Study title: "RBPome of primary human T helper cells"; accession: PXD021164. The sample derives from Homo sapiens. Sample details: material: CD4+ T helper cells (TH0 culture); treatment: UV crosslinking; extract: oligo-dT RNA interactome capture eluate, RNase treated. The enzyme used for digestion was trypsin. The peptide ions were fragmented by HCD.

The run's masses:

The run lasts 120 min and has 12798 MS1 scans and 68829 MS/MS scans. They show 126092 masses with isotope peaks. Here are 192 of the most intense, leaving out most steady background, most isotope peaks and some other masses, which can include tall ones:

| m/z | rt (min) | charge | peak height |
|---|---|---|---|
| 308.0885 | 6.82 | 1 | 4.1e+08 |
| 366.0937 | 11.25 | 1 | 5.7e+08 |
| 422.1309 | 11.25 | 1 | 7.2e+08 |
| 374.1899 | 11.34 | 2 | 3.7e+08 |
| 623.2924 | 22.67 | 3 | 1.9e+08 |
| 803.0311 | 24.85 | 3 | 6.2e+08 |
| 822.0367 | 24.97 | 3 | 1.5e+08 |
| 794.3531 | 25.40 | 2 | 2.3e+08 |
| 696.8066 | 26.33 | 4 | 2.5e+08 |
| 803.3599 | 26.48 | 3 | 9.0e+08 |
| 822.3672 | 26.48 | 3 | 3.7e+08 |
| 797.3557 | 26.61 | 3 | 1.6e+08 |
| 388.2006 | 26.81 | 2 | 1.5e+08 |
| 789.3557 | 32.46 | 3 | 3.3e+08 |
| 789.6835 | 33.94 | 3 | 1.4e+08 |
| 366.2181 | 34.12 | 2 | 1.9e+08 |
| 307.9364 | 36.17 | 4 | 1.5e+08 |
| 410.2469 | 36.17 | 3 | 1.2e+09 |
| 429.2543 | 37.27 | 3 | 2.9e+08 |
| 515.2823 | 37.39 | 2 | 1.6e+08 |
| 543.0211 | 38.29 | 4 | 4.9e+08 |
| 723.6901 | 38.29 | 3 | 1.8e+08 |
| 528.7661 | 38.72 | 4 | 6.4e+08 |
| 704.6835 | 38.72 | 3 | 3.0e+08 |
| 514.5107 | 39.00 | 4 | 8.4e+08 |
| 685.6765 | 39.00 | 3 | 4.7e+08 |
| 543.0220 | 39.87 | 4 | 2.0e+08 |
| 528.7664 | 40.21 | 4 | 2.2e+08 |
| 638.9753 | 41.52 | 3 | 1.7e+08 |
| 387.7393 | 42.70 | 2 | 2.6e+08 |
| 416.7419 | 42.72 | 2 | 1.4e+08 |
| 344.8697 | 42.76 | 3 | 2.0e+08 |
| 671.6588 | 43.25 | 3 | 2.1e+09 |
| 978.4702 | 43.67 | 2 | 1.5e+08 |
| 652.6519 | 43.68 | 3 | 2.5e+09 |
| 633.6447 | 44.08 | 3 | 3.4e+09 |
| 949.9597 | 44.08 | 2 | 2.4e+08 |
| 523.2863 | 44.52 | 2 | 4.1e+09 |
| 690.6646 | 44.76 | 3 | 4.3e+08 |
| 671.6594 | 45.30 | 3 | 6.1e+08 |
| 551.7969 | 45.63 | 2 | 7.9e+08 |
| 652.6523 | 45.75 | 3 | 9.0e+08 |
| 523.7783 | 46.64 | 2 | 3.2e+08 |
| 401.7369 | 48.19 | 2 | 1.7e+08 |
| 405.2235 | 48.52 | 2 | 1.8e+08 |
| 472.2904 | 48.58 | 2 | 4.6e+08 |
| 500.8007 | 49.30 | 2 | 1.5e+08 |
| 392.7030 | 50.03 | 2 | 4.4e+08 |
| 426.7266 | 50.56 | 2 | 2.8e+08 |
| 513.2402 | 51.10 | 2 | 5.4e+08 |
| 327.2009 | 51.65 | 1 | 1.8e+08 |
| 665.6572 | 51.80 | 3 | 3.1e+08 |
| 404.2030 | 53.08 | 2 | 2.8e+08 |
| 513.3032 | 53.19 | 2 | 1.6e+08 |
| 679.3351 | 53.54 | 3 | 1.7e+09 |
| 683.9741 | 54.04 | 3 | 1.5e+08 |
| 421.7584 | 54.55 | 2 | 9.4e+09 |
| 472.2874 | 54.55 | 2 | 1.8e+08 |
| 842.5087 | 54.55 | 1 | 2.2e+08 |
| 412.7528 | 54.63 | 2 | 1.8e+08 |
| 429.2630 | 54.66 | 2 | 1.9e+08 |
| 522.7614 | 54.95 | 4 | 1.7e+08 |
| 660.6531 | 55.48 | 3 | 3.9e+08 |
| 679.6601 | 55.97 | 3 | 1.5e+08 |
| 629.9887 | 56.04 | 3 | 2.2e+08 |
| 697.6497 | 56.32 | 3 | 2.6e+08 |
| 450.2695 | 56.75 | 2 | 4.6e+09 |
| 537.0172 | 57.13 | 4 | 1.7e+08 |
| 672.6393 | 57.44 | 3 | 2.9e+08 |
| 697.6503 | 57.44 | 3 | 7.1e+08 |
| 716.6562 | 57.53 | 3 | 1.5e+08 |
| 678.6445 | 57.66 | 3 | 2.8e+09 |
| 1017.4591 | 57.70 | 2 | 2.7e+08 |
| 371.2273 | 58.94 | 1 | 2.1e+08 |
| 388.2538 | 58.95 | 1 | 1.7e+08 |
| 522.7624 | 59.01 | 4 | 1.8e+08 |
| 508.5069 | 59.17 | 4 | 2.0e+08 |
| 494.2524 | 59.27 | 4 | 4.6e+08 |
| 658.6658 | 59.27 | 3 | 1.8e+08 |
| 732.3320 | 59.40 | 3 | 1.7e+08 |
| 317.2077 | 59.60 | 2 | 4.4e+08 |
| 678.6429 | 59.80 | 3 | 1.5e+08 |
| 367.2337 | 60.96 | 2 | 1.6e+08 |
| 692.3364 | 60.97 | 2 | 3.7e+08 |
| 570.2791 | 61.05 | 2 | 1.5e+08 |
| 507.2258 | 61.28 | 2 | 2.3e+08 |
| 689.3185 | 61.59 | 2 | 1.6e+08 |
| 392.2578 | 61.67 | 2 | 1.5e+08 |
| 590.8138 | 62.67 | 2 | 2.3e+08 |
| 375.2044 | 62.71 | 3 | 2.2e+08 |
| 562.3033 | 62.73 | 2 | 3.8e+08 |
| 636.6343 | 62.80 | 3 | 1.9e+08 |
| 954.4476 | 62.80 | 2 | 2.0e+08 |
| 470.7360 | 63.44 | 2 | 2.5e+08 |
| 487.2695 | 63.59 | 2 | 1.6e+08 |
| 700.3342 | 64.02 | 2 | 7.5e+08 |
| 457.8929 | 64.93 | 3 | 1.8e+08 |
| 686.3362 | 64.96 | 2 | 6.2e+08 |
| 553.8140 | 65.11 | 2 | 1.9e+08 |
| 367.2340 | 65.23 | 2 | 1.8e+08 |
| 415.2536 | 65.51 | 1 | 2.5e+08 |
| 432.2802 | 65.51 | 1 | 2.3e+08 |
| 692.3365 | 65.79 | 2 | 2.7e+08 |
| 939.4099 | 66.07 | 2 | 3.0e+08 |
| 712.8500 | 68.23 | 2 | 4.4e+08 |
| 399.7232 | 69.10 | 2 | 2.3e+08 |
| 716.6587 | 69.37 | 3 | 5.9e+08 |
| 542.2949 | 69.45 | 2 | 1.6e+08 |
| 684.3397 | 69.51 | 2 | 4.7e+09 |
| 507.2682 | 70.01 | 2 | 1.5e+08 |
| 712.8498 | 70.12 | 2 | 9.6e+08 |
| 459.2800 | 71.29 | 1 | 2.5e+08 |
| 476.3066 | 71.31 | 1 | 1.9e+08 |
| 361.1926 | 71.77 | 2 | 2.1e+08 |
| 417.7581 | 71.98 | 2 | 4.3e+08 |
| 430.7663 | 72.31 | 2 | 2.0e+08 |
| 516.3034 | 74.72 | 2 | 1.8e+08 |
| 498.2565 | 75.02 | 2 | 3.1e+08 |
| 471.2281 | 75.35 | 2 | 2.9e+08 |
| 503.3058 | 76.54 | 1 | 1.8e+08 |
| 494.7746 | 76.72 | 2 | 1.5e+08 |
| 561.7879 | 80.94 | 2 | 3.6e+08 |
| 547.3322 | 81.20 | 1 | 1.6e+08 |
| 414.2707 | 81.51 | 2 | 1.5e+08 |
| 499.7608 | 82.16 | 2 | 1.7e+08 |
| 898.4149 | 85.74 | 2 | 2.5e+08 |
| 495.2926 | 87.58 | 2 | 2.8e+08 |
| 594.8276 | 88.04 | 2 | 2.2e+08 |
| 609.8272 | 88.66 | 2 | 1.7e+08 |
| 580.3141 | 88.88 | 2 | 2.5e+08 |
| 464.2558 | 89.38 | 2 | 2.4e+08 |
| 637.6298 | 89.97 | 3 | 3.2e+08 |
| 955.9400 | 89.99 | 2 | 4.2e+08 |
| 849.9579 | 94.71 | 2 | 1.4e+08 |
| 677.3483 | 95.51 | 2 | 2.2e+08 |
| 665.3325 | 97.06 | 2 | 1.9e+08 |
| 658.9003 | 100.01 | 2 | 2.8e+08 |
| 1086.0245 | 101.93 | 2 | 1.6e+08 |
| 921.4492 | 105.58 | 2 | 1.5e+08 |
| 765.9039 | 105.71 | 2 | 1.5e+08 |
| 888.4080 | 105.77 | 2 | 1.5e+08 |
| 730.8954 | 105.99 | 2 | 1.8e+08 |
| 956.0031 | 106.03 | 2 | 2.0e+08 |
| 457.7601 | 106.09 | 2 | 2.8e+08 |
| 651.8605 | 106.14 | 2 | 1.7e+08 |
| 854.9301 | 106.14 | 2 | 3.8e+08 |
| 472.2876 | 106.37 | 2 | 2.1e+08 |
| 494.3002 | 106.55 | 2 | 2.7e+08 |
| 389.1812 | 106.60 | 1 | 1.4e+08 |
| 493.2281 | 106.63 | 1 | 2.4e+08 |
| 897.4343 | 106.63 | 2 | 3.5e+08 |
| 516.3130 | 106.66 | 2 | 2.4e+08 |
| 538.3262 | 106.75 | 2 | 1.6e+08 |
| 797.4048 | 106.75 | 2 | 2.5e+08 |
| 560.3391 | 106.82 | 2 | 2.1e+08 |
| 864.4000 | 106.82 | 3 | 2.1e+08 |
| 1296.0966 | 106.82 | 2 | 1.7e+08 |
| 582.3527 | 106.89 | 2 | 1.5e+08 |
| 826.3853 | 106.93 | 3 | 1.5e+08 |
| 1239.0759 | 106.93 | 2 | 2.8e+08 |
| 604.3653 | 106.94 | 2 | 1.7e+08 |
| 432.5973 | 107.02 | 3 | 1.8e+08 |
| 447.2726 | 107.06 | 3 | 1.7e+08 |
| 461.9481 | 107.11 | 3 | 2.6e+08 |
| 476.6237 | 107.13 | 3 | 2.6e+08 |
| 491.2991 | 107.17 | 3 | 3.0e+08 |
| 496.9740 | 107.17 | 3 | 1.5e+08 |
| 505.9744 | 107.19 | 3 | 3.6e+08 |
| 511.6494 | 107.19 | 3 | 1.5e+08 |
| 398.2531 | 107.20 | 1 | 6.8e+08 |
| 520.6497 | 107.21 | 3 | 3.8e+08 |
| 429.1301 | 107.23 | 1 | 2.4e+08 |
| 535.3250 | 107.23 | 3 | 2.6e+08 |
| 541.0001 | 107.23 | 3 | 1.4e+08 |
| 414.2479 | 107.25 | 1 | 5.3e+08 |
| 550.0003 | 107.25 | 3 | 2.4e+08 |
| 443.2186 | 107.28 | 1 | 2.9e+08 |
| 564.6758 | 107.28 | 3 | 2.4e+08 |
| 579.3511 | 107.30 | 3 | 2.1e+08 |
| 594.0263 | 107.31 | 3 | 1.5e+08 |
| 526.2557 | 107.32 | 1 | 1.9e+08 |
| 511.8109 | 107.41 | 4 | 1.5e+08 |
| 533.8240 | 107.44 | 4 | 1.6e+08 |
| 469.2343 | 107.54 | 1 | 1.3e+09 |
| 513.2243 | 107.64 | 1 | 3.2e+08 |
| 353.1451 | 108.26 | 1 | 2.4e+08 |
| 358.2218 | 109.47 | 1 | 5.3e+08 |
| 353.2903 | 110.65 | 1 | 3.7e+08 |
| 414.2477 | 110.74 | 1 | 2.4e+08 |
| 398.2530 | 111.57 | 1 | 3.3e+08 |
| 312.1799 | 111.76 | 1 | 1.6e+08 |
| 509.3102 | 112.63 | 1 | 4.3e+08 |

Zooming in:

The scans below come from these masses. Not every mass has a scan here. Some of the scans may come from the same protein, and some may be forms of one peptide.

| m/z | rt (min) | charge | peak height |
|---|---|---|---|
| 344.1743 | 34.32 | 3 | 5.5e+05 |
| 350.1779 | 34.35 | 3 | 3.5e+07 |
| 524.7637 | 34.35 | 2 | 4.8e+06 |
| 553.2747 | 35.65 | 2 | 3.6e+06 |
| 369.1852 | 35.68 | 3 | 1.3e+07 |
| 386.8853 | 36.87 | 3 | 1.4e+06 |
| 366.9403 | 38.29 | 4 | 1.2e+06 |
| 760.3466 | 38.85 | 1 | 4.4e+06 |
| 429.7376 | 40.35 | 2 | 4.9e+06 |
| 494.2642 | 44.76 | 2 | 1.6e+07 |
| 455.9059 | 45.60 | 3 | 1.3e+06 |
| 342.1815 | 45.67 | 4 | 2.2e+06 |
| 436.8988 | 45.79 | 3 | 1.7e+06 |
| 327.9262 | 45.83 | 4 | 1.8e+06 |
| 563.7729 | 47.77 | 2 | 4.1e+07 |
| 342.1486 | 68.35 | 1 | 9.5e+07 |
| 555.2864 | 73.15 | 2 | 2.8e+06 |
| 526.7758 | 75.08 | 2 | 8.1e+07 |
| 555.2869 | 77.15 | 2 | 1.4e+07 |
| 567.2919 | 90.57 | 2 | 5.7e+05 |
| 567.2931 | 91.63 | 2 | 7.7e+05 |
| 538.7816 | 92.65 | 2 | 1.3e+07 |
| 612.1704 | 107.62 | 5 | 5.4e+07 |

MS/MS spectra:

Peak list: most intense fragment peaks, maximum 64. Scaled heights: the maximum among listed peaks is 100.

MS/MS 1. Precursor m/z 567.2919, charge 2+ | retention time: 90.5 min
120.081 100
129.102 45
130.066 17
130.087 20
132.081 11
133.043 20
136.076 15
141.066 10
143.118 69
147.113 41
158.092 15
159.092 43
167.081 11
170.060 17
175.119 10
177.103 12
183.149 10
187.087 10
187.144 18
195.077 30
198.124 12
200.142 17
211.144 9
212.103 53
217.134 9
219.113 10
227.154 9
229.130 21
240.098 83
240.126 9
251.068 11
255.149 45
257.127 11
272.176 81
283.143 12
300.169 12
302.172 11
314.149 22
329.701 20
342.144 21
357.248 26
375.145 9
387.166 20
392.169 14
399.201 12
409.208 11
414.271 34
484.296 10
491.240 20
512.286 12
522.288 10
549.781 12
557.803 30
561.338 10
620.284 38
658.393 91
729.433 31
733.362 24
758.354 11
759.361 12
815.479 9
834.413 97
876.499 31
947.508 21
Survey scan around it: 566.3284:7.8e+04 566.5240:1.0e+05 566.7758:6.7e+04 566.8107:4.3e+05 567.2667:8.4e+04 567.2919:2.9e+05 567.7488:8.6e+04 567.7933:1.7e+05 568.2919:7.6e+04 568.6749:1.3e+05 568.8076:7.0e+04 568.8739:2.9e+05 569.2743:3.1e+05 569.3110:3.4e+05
Top candidate: no peptide assigned

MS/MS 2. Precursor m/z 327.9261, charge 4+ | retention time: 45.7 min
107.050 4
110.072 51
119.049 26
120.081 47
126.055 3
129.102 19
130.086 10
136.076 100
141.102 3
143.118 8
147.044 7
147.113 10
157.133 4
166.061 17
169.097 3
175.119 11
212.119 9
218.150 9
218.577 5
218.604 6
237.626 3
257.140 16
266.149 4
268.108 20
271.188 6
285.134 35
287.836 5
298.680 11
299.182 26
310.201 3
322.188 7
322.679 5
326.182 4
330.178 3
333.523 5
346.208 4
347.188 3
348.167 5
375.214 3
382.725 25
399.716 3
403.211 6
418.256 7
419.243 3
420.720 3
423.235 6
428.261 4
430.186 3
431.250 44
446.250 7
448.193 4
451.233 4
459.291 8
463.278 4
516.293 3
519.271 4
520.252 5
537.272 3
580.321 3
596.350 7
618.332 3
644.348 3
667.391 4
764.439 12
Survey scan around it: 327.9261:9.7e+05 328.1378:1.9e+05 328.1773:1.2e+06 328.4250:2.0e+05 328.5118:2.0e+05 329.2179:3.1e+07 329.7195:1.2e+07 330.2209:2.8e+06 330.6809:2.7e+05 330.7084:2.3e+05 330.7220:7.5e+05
Top candidate: YFHPPAHLQAK
Match probability: 99%
Labelled peaks:
- 147.113: y(1)
- 218.150: y(2)
- 346.208: y(3)
- 459.291: y(4)
- 596.350: y(5)
- 298.680: y(5)^2+
- 667.391: y(6)
- 764.439: y(7)
- 382.725: y(7)^2+
- 431.250: y(8)^2+
- 287.836: y(8)^3+
- 333.523: y(9)^3+
- 448.193: b(3)
- 129.102: y(1)-H2O
- 130.086: y(1)-NH3
- 430.186: b(3)-H2O
- 348.167: b(6)-H2O^2+
- 537.272: b(9)-H2O^2+
- 141.102: internal PA-CO
- 169.097: internal PA
- 257.140: internal FH-CO
- 266.149: internal PPA
- 285.134: internal FH
- 322.188: internal AHL
- 403.211: internal HPPA
- 419.243: internal PAHL
- 516.293: internal PPAHL
- 618.332: internal PAHLQA
- 644.348: internal PPAHLQ
- 110.072: imm H
- 120.081: imm F
- 136.076: imm Y

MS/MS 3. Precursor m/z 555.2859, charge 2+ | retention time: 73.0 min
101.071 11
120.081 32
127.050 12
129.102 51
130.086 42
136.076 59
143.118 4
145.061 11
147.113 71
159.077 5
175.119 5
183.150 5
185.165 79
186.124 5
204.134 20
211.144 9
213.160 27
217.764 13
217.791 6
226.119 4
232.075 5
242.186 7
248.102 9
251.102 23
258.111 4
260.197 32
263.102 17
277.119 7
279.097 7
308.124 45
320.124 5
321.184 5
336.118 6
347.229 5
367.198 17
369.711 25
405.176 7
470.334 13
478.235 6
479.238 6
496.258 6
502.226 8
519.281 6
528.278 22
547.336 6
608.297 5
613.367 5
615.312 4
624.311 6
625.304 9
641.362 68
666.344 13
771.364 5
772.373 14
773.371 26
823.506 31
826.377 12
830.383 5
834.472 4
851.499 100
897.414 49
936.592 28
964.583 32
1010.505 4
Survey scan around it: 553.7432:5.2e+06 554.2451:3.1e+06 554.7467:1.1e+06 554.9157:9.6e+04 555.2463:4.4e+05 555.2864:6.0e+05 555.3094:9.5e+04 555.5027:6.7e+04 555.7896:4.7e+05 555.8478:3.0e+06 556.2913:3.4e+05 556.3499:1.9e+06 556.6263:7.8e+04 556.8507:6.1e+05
Top candidate: VIAC(+57.02)FD(+57.02)SLK
Match probability: 90%
Labelled peaks:
- 147.113: y(1)
- 260.197: y(2)
- 347.229: y(3)
- 519.281: y(4)
- 666.344: y(5)
- 826.377: y(6)
- 897.414: y(7)
- 1010.505: y(8)
- 213.160: b(2)
- 129.102: y(1)-H2O
- 130.086: y(1)-NH3
- 242.186: y(2)-H2O
- 405.176: y(6)-NH3^2+
- 185.165: a(2)
- 120.081: imm F

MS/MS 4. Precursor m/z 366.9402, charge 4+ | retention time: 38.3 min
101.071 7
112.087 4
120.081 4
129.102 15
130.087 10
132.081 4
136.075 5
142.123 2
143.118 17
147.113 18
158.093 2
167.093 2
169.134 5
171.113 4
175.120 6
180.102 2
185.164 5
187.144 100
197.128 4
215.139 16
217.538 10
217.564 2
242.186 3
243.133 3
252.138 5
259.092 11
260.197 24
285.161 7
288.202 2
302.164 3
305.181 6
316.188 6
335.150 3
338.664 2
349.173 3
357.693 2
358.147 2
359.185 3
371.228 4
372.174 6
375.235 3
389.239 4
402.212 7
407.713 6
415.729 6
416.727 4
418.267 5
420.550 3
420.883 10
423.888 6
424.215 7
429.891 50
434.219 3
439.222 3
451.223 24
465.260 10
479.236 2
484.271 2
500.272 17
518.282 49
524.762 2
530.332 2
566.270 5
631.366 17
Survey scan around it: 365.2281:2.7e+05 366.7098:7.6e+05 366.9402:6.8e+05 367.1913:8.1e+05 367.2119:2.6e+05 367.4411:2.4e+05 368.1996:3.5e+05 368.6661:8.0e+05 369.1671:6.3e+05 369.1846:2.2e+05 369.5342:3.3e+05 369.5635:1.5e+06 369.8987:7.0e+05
Top candidate: LM(+15.99)RTDRLEVC(+57.02)R
Match probability: 99%
Labelled peaks:
- 175.120: y(1)
- 335.150: y(2)
- 434.219: y(3)
- 416.727: y(6)^2+
- 524.762: y(8)^2+
- 402.212: y(9)^3+
- 451.223: y(10)^3+
- 518.282: b(4)
- 158.093: y(1)-NH3
- 197.128: b(2)-CH4SO
- 500.272: b(4)-H2O
- 389.239: a(3)
- 112.087: imm R-NH3

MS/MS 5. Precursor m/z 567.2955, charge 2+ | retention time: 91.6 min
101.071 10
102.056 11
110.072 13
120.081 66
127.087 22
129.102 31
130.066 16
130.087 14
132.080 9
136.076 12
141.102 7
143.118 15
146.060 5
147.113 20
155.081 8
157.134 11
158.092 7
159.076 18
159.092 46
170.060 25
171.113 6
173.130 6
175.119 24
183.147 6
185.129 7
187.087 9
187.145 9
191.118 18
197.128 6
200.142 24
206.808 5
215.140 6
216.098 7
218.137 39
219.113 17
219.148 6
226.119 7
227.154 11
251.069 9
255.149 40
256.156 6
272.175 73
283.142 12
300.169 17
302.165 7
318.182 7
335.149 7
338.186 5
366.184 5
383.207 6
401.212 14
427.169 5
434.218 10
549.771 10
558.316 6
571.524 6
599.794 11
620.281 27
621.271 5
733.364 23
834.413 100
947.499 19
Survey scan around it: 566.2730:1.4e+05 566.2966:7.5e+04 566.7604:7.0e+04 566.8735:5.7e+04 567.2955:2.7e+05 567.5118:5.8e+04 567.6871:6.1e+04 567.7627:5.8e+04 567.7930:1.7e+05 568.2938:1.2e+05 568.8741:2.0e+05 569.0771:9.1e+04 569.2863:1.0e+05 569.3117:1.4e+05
Top candidate: WLTLE(+57.02)VC(+57.02)R
Match probability: 90%
Labelled peaks:
- 175.119: y(1)
- 335.149: y(2)
- 434.218: y(3)
- 620.281: y(4)
- 733.364: y(5)
- 834.413: y(6)
- 947.499: y(7)
- 300.169: b(2)
- 401.212: b(3)
- 158.092: y(1)-NH3
- 383.207: b(3)-H2O
- 272.175: a(2)
- 159.092: imm W

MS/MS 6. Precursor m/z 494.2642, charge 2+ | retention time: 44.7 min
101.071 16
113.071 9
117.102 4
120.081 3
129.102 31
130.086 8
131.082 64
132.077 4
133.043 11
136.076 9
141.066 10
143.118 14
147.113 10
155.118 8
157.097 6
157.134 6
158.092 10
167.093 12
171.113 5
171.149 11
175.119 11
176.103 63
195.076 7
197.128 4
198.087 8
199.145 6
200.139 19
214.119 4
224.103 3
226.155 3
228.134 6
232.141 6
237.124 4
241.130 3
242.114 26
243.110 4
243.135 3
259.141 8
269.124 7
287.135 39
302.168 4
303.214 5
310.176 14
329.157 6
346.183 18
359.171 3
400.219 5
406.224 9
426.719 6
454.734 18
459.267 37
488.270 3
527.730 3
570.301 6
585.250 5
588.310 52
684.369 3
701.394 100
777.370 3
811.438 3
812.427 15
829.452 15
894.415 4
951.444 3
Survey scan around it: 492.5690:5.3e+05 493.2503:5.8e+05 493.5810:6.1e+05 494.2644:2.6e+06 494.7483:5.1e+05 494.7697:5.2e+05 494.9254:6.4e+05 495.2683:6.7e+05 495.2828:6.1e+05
Top candidate: (+57.02)-TQLEINGR
Match probability: 85%
Labelled peaks:
- 175.119: y(1)
- 232.141: y(2)
- 346.183: y(3)
- 459.267: y(4)
- 588.310: y(5)
- 701.394: y(6)
- 829.452: y(7)
- 287.135: b(2)
- 400.219: b(3)
- 158.092: y(1)-NH3
- 329.157: y(3)-NH3
- 570.301: y(5)-H2O
- 684.369: y(6)-NH3
- 811.438: y(7)-H2O
- 812.427: y(7)-NH3
- 406.224: y(7)-H2O^2+
- 269.124: b(2)-H2O
- 131.082: a(1)
- 259.141: a(2)
- 200.139: internal IN-CO
- 228.134: internal IN
- 243.135: internal LE
- 101.071: imm Q

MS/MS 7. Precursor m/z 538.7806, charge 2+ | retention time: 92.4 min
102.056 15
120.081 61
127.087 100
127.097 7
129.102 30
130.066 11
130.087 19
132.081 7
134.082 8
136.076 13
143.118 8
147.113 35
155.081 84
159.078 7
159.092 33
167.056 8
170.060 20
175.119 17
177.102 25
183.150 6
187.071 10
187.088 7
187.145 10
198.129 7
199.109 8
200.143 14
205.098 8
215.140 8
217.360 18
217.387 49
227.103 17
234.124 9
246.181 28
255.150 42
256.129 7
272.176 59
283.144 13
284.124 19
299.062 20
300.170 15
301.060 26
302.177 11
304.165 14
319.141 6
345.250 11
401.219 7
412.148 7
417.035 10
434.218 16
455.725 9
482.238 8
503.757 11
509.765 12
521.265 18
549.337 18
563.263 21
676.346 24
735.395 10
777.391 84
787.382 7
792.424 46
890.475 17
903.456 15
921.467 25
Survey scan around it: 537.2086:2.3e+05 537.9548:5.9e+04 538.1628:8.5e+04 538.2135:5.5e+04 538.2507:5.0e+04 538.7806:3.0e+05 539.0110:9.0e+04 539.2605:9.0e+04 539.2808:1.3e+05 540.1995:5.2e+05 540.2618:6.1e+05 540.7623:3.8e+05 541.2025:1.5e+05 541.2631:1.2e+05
Relative to scan 5, this peptide measures about 57.03 Da lighter. Shared peaks include that scan's b(2), b(3), y(1) and y(3). Moved by the same mass: that scan's y(4) to 563.263, y(5) to 676.346, y(6) to 777.391, y(7) to 890.475.
Top candidate: WLTLEVC(+57.02)R
Match probability: 99%
Labelled peaks:
- 175.119: y(1)
- 434.218: y(3)
- 563.263: y(4)
- 676.346: y(5)
- 777.391: y(6)
- 890.475: y(7)
- 300.170: b(2)
- 401.219: b(3)
- 272.176: a(2)
- 102.056: imm E
- 159.092: imm W

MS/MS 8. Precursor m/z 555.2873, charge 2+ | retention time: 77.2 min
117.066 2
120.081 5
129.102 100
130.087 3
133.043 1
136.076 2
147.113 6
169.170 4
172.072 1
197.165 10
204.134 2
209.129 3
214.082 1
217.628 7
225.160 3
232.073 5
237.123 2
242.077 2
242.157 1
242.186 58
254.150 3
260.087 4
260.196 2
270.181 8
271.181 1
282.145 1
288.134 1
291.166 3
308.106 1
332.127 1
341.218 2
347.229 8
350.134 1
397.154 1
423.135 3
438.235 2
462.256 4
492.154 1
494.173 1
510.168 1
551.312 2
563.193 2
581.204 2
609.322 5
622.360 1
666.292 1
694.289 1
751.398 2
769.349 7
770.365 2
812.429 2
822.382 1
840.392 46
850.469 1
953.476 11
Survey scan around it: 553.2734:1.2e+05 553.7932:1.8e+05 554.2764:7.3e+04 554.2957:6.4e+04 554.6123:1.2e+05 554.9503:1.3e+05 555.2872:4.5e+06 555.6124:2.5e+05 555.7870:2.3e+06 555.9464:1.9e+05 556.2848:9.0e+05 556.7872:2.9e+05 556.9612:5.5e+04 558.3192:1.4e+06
Same precursor as scan 3, but 4 min later. A modification may sit on another residue here, which would move the fragments between the two sites. Shared peaks include scan 3's y(1), y(2) and y(3).
Top candidate: (+57.02)-VIAC(+57.02)FDSLK
Match probability: 85%
Labelled peaks:
- 147.113: y(1)
- 260.196: y(2)
- 347.229: y(3)
- 462.256: y(4)
- 609.322: y(5)
- 769.349: y(6)
- 840.392: y(7)
- 953.476: y(8)
- 270.181: b(2)
- 341.218: b(3)
- 130.087: y(1)-NH3
- 822.382: y(7)-H2O
- 129.102: a(1)
- 242.186: a(2)
- 232.073: internal AC(+57.02)
- 308.106: internal C(+57.02)F
- 332.127: internal FDS-H2O
- 350.134: internal FDS
- 423.135: internal C(+57.02)FD
- 494.173: internal AC(+57.02)FD
- 510.168: internal C(+57.02)FDS
- 120.081: imm F
- 133.043: imm C(cam)

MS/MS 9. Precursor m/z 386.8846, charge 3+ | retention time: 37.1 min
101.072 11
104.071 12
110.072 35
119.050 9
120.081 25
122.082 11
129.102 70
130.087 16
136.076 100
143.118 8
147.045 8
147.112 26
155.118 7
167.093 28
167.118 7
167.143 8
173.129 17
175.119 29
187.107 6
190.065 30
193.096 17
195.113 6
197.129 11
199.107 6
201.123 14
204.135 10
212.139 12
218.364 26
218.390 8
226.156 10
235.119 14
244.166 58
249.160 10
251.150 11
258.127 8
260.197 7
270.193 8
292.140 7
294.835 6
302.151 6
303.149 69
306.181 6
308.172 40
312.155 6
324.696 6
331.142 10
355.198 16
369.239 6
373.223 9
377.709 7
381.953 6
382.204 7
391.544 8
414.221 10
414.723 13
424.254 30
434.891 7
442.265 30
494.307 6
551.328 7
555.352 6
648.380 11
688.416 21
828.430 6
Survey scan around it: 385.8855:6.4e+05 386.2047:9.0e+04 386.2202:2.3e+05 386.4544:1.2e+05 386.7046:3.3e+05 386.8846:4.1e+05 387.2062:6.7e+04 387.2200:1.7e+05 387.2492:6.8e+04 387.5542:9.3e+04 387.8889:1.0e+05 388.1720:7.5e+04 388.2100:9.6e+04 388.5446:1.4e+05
Top candidate: YLHPPPH(+57.02)LK
Match probability: 70%
Labelled peaks:
- 147.112: y(1)
- 260.197: y(2)
- 551.328: y(4)
- 648.380: y(5)
- 324.696: y(5)^2+
- 373.223: y(6)^2+
- 294.835: y(7)^3+
- 414.221: b(3)
- 129.102: y(1)-H2O
- 130.087: y(1)-NH3
- 249.160: a(2)
- 110.072: imm H
- 136.076: imm Y

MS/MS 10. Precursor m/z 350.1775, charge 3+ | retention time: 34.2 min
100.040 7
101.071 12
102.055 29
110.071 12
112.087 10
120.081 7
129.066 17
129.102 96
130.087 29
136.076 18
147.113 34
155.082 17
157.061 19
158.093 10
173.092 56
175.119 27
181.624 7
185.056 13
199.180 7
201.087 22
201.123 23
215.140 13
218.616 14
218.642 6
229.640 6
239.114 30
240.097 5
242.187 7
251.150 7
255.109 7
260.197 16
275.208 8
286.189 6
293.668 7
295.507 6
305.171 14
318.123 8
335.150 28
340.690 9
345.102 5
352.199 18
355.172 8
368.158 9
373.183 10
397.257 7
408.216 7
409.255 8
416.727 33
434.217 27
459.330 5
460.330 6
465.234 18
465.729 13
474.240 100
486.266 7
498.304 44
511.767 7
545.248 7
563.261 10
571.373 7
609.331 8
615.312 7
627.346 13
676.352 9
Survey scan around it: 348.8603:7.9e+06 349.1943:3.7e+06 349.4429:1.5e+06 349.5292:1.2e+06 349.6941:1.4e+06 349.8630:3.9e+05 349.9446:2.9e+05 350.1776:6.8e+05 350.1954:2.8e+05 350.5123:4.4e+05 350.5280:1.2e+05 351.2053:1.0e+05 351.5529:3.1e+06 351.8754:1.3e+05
Against scan 4, this peptide measures about 416.22 Da lighter. Recurring here: that scan's y(1), y(2), y(3) and y(6)^2+.
Top candidate: TDRLEVC(+57.02)R
Match probability: 99%
Labelled peaks:
- 175.119: y(1)
- 335.150: y(2)
- 434.217: y(3)
- 563.261: y(4)
- 676.352: y(5)
- 416.727: y(6)^2+
- 474.240: y(7)^2+
- 373.183: b(3)
- 486.266: b(4)
- 615.312: b(5)
- 158.093: y(1)-NH3
- 318.123: y(2)-NH3
- 545.248: y(4)-H2O
- 408.216: y(6)-NH3^2+
- 465.234: y(7)-H2O^2+
- 465.729: y(7)-NH3^2+
- 355.172: b(3)-H2O
- 498.304: internal RLEV
- 102.055: imm E
- 112.087: imm R-NH3

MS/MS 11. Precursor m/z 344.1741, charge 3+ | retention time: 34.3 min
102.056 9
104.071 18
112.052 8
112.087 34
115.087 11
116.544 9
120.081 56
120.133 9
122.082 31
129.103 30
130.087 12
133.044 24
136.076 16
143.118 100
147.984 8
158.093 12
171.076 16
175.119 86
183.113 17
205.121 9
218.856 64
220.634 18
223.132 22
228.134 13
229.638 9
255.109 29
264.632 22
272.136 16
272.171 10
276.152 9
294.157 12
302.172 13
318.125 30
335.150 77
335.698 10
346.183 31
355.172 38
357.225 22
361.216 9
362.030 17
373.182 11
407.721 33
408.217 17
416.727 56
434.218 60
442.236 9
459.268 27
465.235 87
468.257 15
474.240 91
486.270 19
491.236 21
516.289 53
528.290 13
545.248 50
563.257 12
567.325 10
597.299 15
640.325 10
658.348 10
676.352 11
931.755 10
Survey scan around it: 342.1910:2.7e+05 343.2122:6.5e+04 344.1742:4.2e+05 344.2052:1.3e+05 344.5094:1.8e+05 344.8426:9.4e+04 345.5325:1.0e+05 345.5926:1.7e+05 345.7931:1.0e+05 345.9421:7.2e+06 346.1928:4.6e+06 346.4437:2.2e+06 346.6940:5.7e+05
Top candidate: TD(-18.01)RLEVC(+57.02)R
Match probability: 45%
Not ruled out: TDRLE(-18.01)VC(+57.02)R (prob. 20%); T(-18.01)DRLEVC(+57.02)R (prob. 20%)
Labelled peaks, taking the likeliest candidate:
- 175.119: y(1)
- 335.150: y(2)
- 434.218: y(3)
- 563.257: y(4)
- 676.352: y(5)
- 416.727: y(6)^2+
- 465.235: y(7)^2+
- 355.172: b(3)
- 468.257: b(4)
- 597.299: b(5)
- 158.093: y(1)-NH3
- 318.125: y(2)-NH3
- 545.248: y(4)-H2O
- 407.721: y(6)-H2O^2+
- 408.217: y(6)-NH3^2+
- 171.076: a(2)
- 102.056: imm E
- 112.087: imm R-NH3
- 133.044: imm C(cam)

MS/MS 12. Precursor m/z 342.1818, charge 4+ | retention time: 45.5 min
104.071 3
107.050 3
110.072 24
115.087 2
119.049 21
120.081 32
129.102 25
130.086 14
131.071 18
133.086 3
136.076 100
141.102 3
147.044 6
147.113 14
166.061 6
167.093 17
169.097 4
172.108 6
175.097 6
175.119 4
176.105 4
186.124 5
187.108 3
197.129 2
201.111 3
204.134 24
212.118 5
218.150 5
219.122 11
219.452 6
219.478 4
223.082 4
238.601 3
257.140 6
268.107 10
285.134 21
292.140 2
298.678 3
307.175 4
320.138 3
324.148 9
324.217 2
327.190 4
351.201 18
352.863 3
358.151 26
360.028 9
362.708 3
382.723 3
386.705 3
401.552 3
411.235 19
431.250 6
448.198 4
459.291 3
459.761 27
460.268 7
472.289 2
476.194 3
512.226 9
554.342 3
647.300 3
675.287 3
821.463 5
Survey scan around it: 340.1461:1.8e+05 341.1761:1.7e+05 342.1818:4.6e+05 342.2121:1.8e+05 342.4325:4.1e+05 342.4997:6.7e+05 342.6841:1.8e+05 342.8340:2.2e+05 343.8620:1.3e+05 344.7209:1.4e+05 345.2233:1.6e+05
Against scan 2, this peptide measures about 57.02 Da heavier. Recurring here: scan 2's b(3), y(1), y(2) and y(4). Moved by the same mass, divided by the ion's charge: scan 2's y(5)^2+ to 327.190, y(7) to 821.463, y(7)^2+ to 411.235, y(8)^2+ to 459.761.
Top candidate: YFHPPAH(+57.02)LQAK
Match probability: 75%
Labelled peaks:
- 147.113: y(1)
- 218.150: y(2)
- 459.291: y(4)
- 327.190: y(5)^2+
- 362.708: y(6)^2+
- 821.463: y(7)
- 411.235: y(7)^2+
- 459.761: y(8)^2+
- 401.552: y(10)^3+
- 448.198: b(3)
- 129.102: y(1)-H2O
- 130.086: y(1)-NH3
- 141.102: internal PA-CO
- 169.097: internal PA
- 257.140: internal FH-CO
- 285.134: internal FH
- 110.072: imm H
- 120.081: imm F
- 136.076: imm Y

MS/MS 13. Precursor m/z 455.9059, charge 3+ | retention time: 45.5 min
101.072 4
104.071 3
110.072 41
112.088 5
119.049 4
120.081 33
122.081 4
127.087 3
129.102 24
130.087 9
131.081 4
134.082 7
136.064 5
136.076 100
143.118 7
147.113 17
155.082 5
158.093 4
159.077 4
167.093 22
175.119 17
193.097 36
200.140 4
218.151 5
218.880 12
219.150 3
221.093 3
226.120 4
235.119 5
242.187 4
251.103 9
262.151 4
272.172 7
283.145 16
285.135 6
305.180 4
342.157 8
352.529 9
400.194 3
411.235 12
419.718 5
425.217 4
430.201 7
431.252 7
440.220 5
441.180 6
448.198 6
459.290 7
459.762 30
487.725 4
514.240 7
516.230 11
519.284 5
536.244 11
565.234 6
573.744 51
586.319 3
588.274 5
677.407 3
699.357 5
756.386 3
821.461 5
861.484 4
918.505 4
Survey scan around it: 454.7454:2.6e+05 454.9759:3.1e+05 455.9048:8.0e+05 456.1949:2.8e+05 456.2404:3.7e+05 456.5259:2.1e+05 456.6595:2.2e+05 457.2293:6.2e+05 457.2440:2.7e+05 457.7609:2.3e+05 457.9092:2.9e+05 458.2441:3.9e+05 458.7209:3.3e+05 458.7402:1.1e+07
Against scan 2, this peptide measures about 57.02 Da heavier. The peaks in common include that scan's b(3), y(1), y(2) and y(4). Moved by the same mass, divided by the ion's charge: that scan's y(7) to 821.461, y(7)^2+ to 411.235, y(8)^2+ to 459.762, y(9)^3+ to 352.529.
Top candidate: YFHPPAH(+57.02)LQAK
Match probability: 70%
Labelled peaks:
- 147.113: y(1)
- 218.151: y(2)
- 459.290: y(4)
- 821.461: y(7)
- 411.235: y(7)^2+
- 459.762: y(8)^2+
- 352.529: y(9)^3+
- 448.198: b(3)
- 129.102: y(1)-H2O
- 130.087: y(1)-NH3
- 200.140: y(2)-H2O
- 283.145: a(2)
- 235.119: internal HP
- 285.135: internal FH
- 101.072: imm Q
- 110.072: imm H
- 120.081: imm F
- 136.076: imm Y

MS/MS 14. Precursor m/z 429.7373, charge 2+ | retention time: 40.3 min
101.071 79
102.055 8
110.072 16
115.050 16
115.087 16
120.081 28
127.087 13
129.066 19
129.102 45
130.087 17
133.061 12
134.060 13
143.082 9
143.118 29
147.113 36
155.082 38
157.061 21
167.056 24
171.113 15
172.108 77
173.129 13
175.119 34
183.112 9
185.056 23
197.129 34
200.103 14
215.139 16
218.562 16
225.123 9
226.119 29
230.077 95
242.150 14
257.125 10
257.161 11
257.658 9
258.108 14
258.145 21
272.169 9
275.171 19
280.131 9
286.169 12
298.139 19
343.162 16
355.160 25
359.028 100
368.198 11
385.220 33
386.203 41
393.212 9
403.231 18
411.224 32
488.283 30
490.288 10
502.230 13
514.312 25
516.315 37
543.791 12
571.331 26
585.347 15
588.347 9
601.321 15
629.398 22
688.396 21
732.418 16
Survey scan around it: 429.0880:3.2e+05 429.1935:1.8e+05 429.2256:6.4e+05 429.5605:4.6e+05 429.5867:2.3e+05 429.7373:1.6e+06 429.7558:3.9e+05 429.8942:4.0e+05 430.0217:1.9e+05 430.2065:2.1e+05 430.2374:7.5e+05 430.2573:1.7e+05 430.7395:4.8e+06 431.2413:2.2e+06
Top candidate: NN(+0.98)LIQQK
Match probability: 55%
Not ruled out: N(+0.98)NLIQQK (prob. 40%)
Labelled peaks, taking the likeliest candidate:
- 147.113: y(1)
- 275.171: y(2)
- 403.231: y(3)
- 516.315: y(4)
- 629.398: y(5)
- 230.077: b(2)
- 343.162: b(3)
- 129.102: y(1)-H2O
- 130.087: y(1)-NH3
- 257.161: y(2)-H2O
- 258.145: y(2)-NH3
- 385.220: y(3)-H2O
- 386.203: y(3)-NH3
- 101.071: imm Q

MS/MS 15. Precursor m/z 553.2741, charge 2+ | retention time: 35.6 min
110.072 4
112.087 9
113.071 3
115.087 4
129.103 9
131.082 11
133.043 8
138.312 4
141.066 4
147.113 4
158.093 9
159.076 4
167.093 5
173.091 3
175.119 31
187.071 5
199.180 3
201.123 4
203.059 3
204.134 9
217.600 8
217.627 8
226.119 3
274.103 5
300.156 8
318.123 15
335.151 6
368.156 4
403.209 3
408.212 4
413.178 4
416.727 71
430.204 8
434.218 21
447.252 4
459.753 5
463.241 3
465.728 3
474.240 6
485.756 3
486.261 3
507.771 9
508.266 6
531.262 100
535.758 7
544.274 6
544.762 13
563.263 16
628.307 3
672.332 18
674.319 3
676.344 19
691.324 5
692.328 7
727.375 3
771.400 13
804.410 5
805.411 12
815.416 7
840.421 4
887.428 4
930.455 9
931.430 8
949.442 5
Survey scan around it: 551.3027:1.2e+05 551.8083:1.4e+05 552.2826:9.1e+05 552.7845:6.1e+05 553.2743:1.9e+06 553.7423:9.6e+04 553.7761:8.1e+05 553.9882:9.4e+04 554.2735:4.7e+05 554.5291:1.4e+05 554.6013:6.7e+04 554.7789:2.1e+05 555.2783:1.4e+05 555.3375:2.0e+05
Against scan 10, the neutral mass is about 57.02 Da heavier. The peaks in common include that scan's y(1), y(2), y(3), y(4), y(5), y(6)^2+ and y(7)^2+. Shifted by that mass: scan 10's b(3) to 430.204, b(5) to 672.332.
Top candidate: (+57.02)-TDRLEVC(+57.02)R
Match probability: 85%
Labelled peaks:
- 175.119: y(1)
- 335.151: y(2)
- 434.218: y(3)
- 563.263: y(4)
- 676.344: y(5)
- 416.727: y(6)^2+
- 474.240: y(7)^2+
- 159.076: b(1)
- 274.103: b(2)
- 430.204: b(3)
- 672.332: b(5)
- 771.400: b(6)
- 931.430: b(7)
- 158.093: y(1)-NH3
- 318.123: y(2)-NH3
- 815.416: y(6)-NH3
- 408.212: y(6)-NH3^2+
- 465.728: y(7)-NH3^2+
- 413.178: b(3)-NH3
- 131.082: a(1)
- 544.274: p-H2O^2+
- 544.762: p-NH3^2+
- 112.087: imm R-NH3
- 133.043: imm C(cam)

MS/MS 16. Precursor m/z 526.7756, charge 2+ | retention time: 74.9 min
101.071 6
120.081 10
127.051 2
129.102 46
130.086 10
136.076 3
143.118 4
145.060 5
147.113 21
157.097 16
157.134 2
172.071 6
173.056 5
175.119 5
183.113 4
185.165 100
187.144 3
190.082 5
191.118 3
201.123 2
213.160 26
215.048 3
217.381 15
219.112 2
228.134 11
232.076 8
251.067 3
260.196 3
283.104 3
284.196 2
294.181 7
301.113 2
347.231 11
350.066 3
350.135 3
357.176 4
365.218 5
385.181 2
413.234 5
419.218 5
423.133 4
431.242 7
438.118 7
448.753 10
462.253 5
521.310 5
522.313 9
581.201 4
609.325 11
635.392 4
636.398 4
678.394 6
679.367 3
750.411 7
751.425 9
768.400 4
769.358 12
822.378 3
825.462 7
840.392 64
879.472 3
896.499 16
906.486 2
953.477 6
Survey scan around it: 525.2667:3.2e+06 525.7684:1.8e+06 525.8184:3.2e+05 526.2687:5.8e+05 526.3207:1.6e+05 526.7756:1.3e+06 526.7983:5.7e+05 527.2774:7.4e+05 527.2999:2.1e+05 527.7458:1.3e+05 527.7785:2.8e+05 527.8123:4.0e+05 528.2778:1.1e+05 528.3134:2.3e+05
Relative to scan 3, this peptide measures about 57.02 Da lighter. Shared peaks include that scan's b(2), y(1), y(2) and y(3). Moved by the same mass: scan 3's y(4) to 462.253, y(5) to 609.325, y(6) to 769.358, y(7) to 840.392, y(8) to 953.477.
Top candidate: VIAC(+57.02)FDSLK
Match probability: 99%
Labelled peaks:
- 147.113: y(1)
- 260.196: y(2)
- 347.231: y(3)
- 462.253: y(4)
- 609.325: y(5)
- 769.358: y(6)
- 385.181: y(6)^2+
- 840.392: y(7)
- 953.477: y(8)
- 213.160: b(2)
- 284.196: b(3)
- 129.102: y(1)-H2O
- 130.086: y(1)-NH3
- 822.378: y(7)-H2O
- 185.165: a(2)
- 183.113: internal SL-H2O
- 201.123: internal SL
- 232.076: internal AC(+57.02)
- 350.135: internal FDS
- 423.133: internal C(+57.02)FD
- 120.081: imm F

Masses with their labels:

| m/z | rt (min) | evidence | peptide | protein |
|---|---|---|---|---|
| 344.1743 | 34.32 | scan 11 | TD(-18.01)RLEVC(+57.02)R (site uncertain) | MBNL1 |
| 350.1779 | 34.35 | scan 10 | TDRLEVC(+57.02)R | MBNL1 |
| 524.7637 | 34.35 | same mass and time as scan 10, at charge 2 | TDRLEVC(+57.02)R | MBNL1 |
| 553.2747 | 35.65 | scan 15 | (+57.02)-TDRLEVC(+57.02)R | MBNL1 |
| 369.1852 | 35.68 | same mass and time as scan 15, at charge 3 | (+57.02)-TDRLEVC(+57.02)R | MBNL1 |
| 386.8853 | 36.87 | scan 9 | YLHPPPH(+57.02)LK (uncertain) | MBNL1 (or a close relative), if the peptide is right |
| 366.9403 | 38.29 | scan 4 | LM(+15.99)RTDRLEVC(+57.02)R | MBNL1 |
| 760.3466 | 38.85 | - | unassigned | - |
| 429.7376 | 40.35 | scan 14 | NN(+0.98)LIQQK (site uncertain) | MBNL1 (or a close relative) |
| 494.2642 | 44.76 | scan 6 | (+57.02)-TQLEINGR | MBNL1 (or a close relative) |
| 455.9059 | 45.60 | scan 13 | YFHPPAH(+57.02)LQAK (uncertain) | MBNL1 (or a close relative), if the peptide is right |
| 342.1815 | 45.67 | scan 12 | YFHPPAH(+57.02)LQAK (uncertain) | MBNL1 (or a close relative), if the peptide is right |
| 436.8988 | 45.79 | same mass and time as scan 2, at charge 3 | YFHPPAHLQAK | MBNL1 (or a close relative) |
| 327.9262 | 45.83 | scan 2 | YFHPPAHLQAK | MBNL1 (or a close relative) |
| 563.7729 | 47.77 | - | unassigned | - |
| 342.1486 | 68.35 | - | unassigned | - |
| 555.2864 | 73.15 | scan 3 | VIAC(+57.02)FD(+57.02)SLK | MBNL1 (or a close relative) |
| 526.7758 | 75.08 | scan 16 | VIAC(+57.02)FDSLK | MBNL1 (or a close relative) |
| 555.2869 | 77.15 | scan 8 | (+57.02)-VIAC(+57.02)FDSLK | MBNL1 (or a close relative) |
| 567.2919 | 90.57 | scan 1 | unassigned | - |
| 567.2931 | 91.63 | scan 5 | WLTLE(+57.02)VC(+57.02)R | MBNL1 (or a close relative) |
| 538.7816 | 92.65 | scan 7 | WLTLEVC(+57.02)R | MBNL1 (or a close relative) |
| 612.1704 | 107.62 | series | probably a PEG-type polymer or detergent, one of a series 44.026 Da apart in neutral mass | - |

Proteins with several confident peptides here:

- Scans 2, 3, 4, 5, 6, 7, 8, 10, 11, 14, 15 and 16: 7 peptides of Muscleblind-like protein 1 (MBNL1, Q9NR56). These scans cover residues 13-20, 50-58, 77-91, 176-186 and 236-246 of its 388 residues. 5 of the peptides could also come from a close relative. Scans 9, 12 and 13 may belong here too.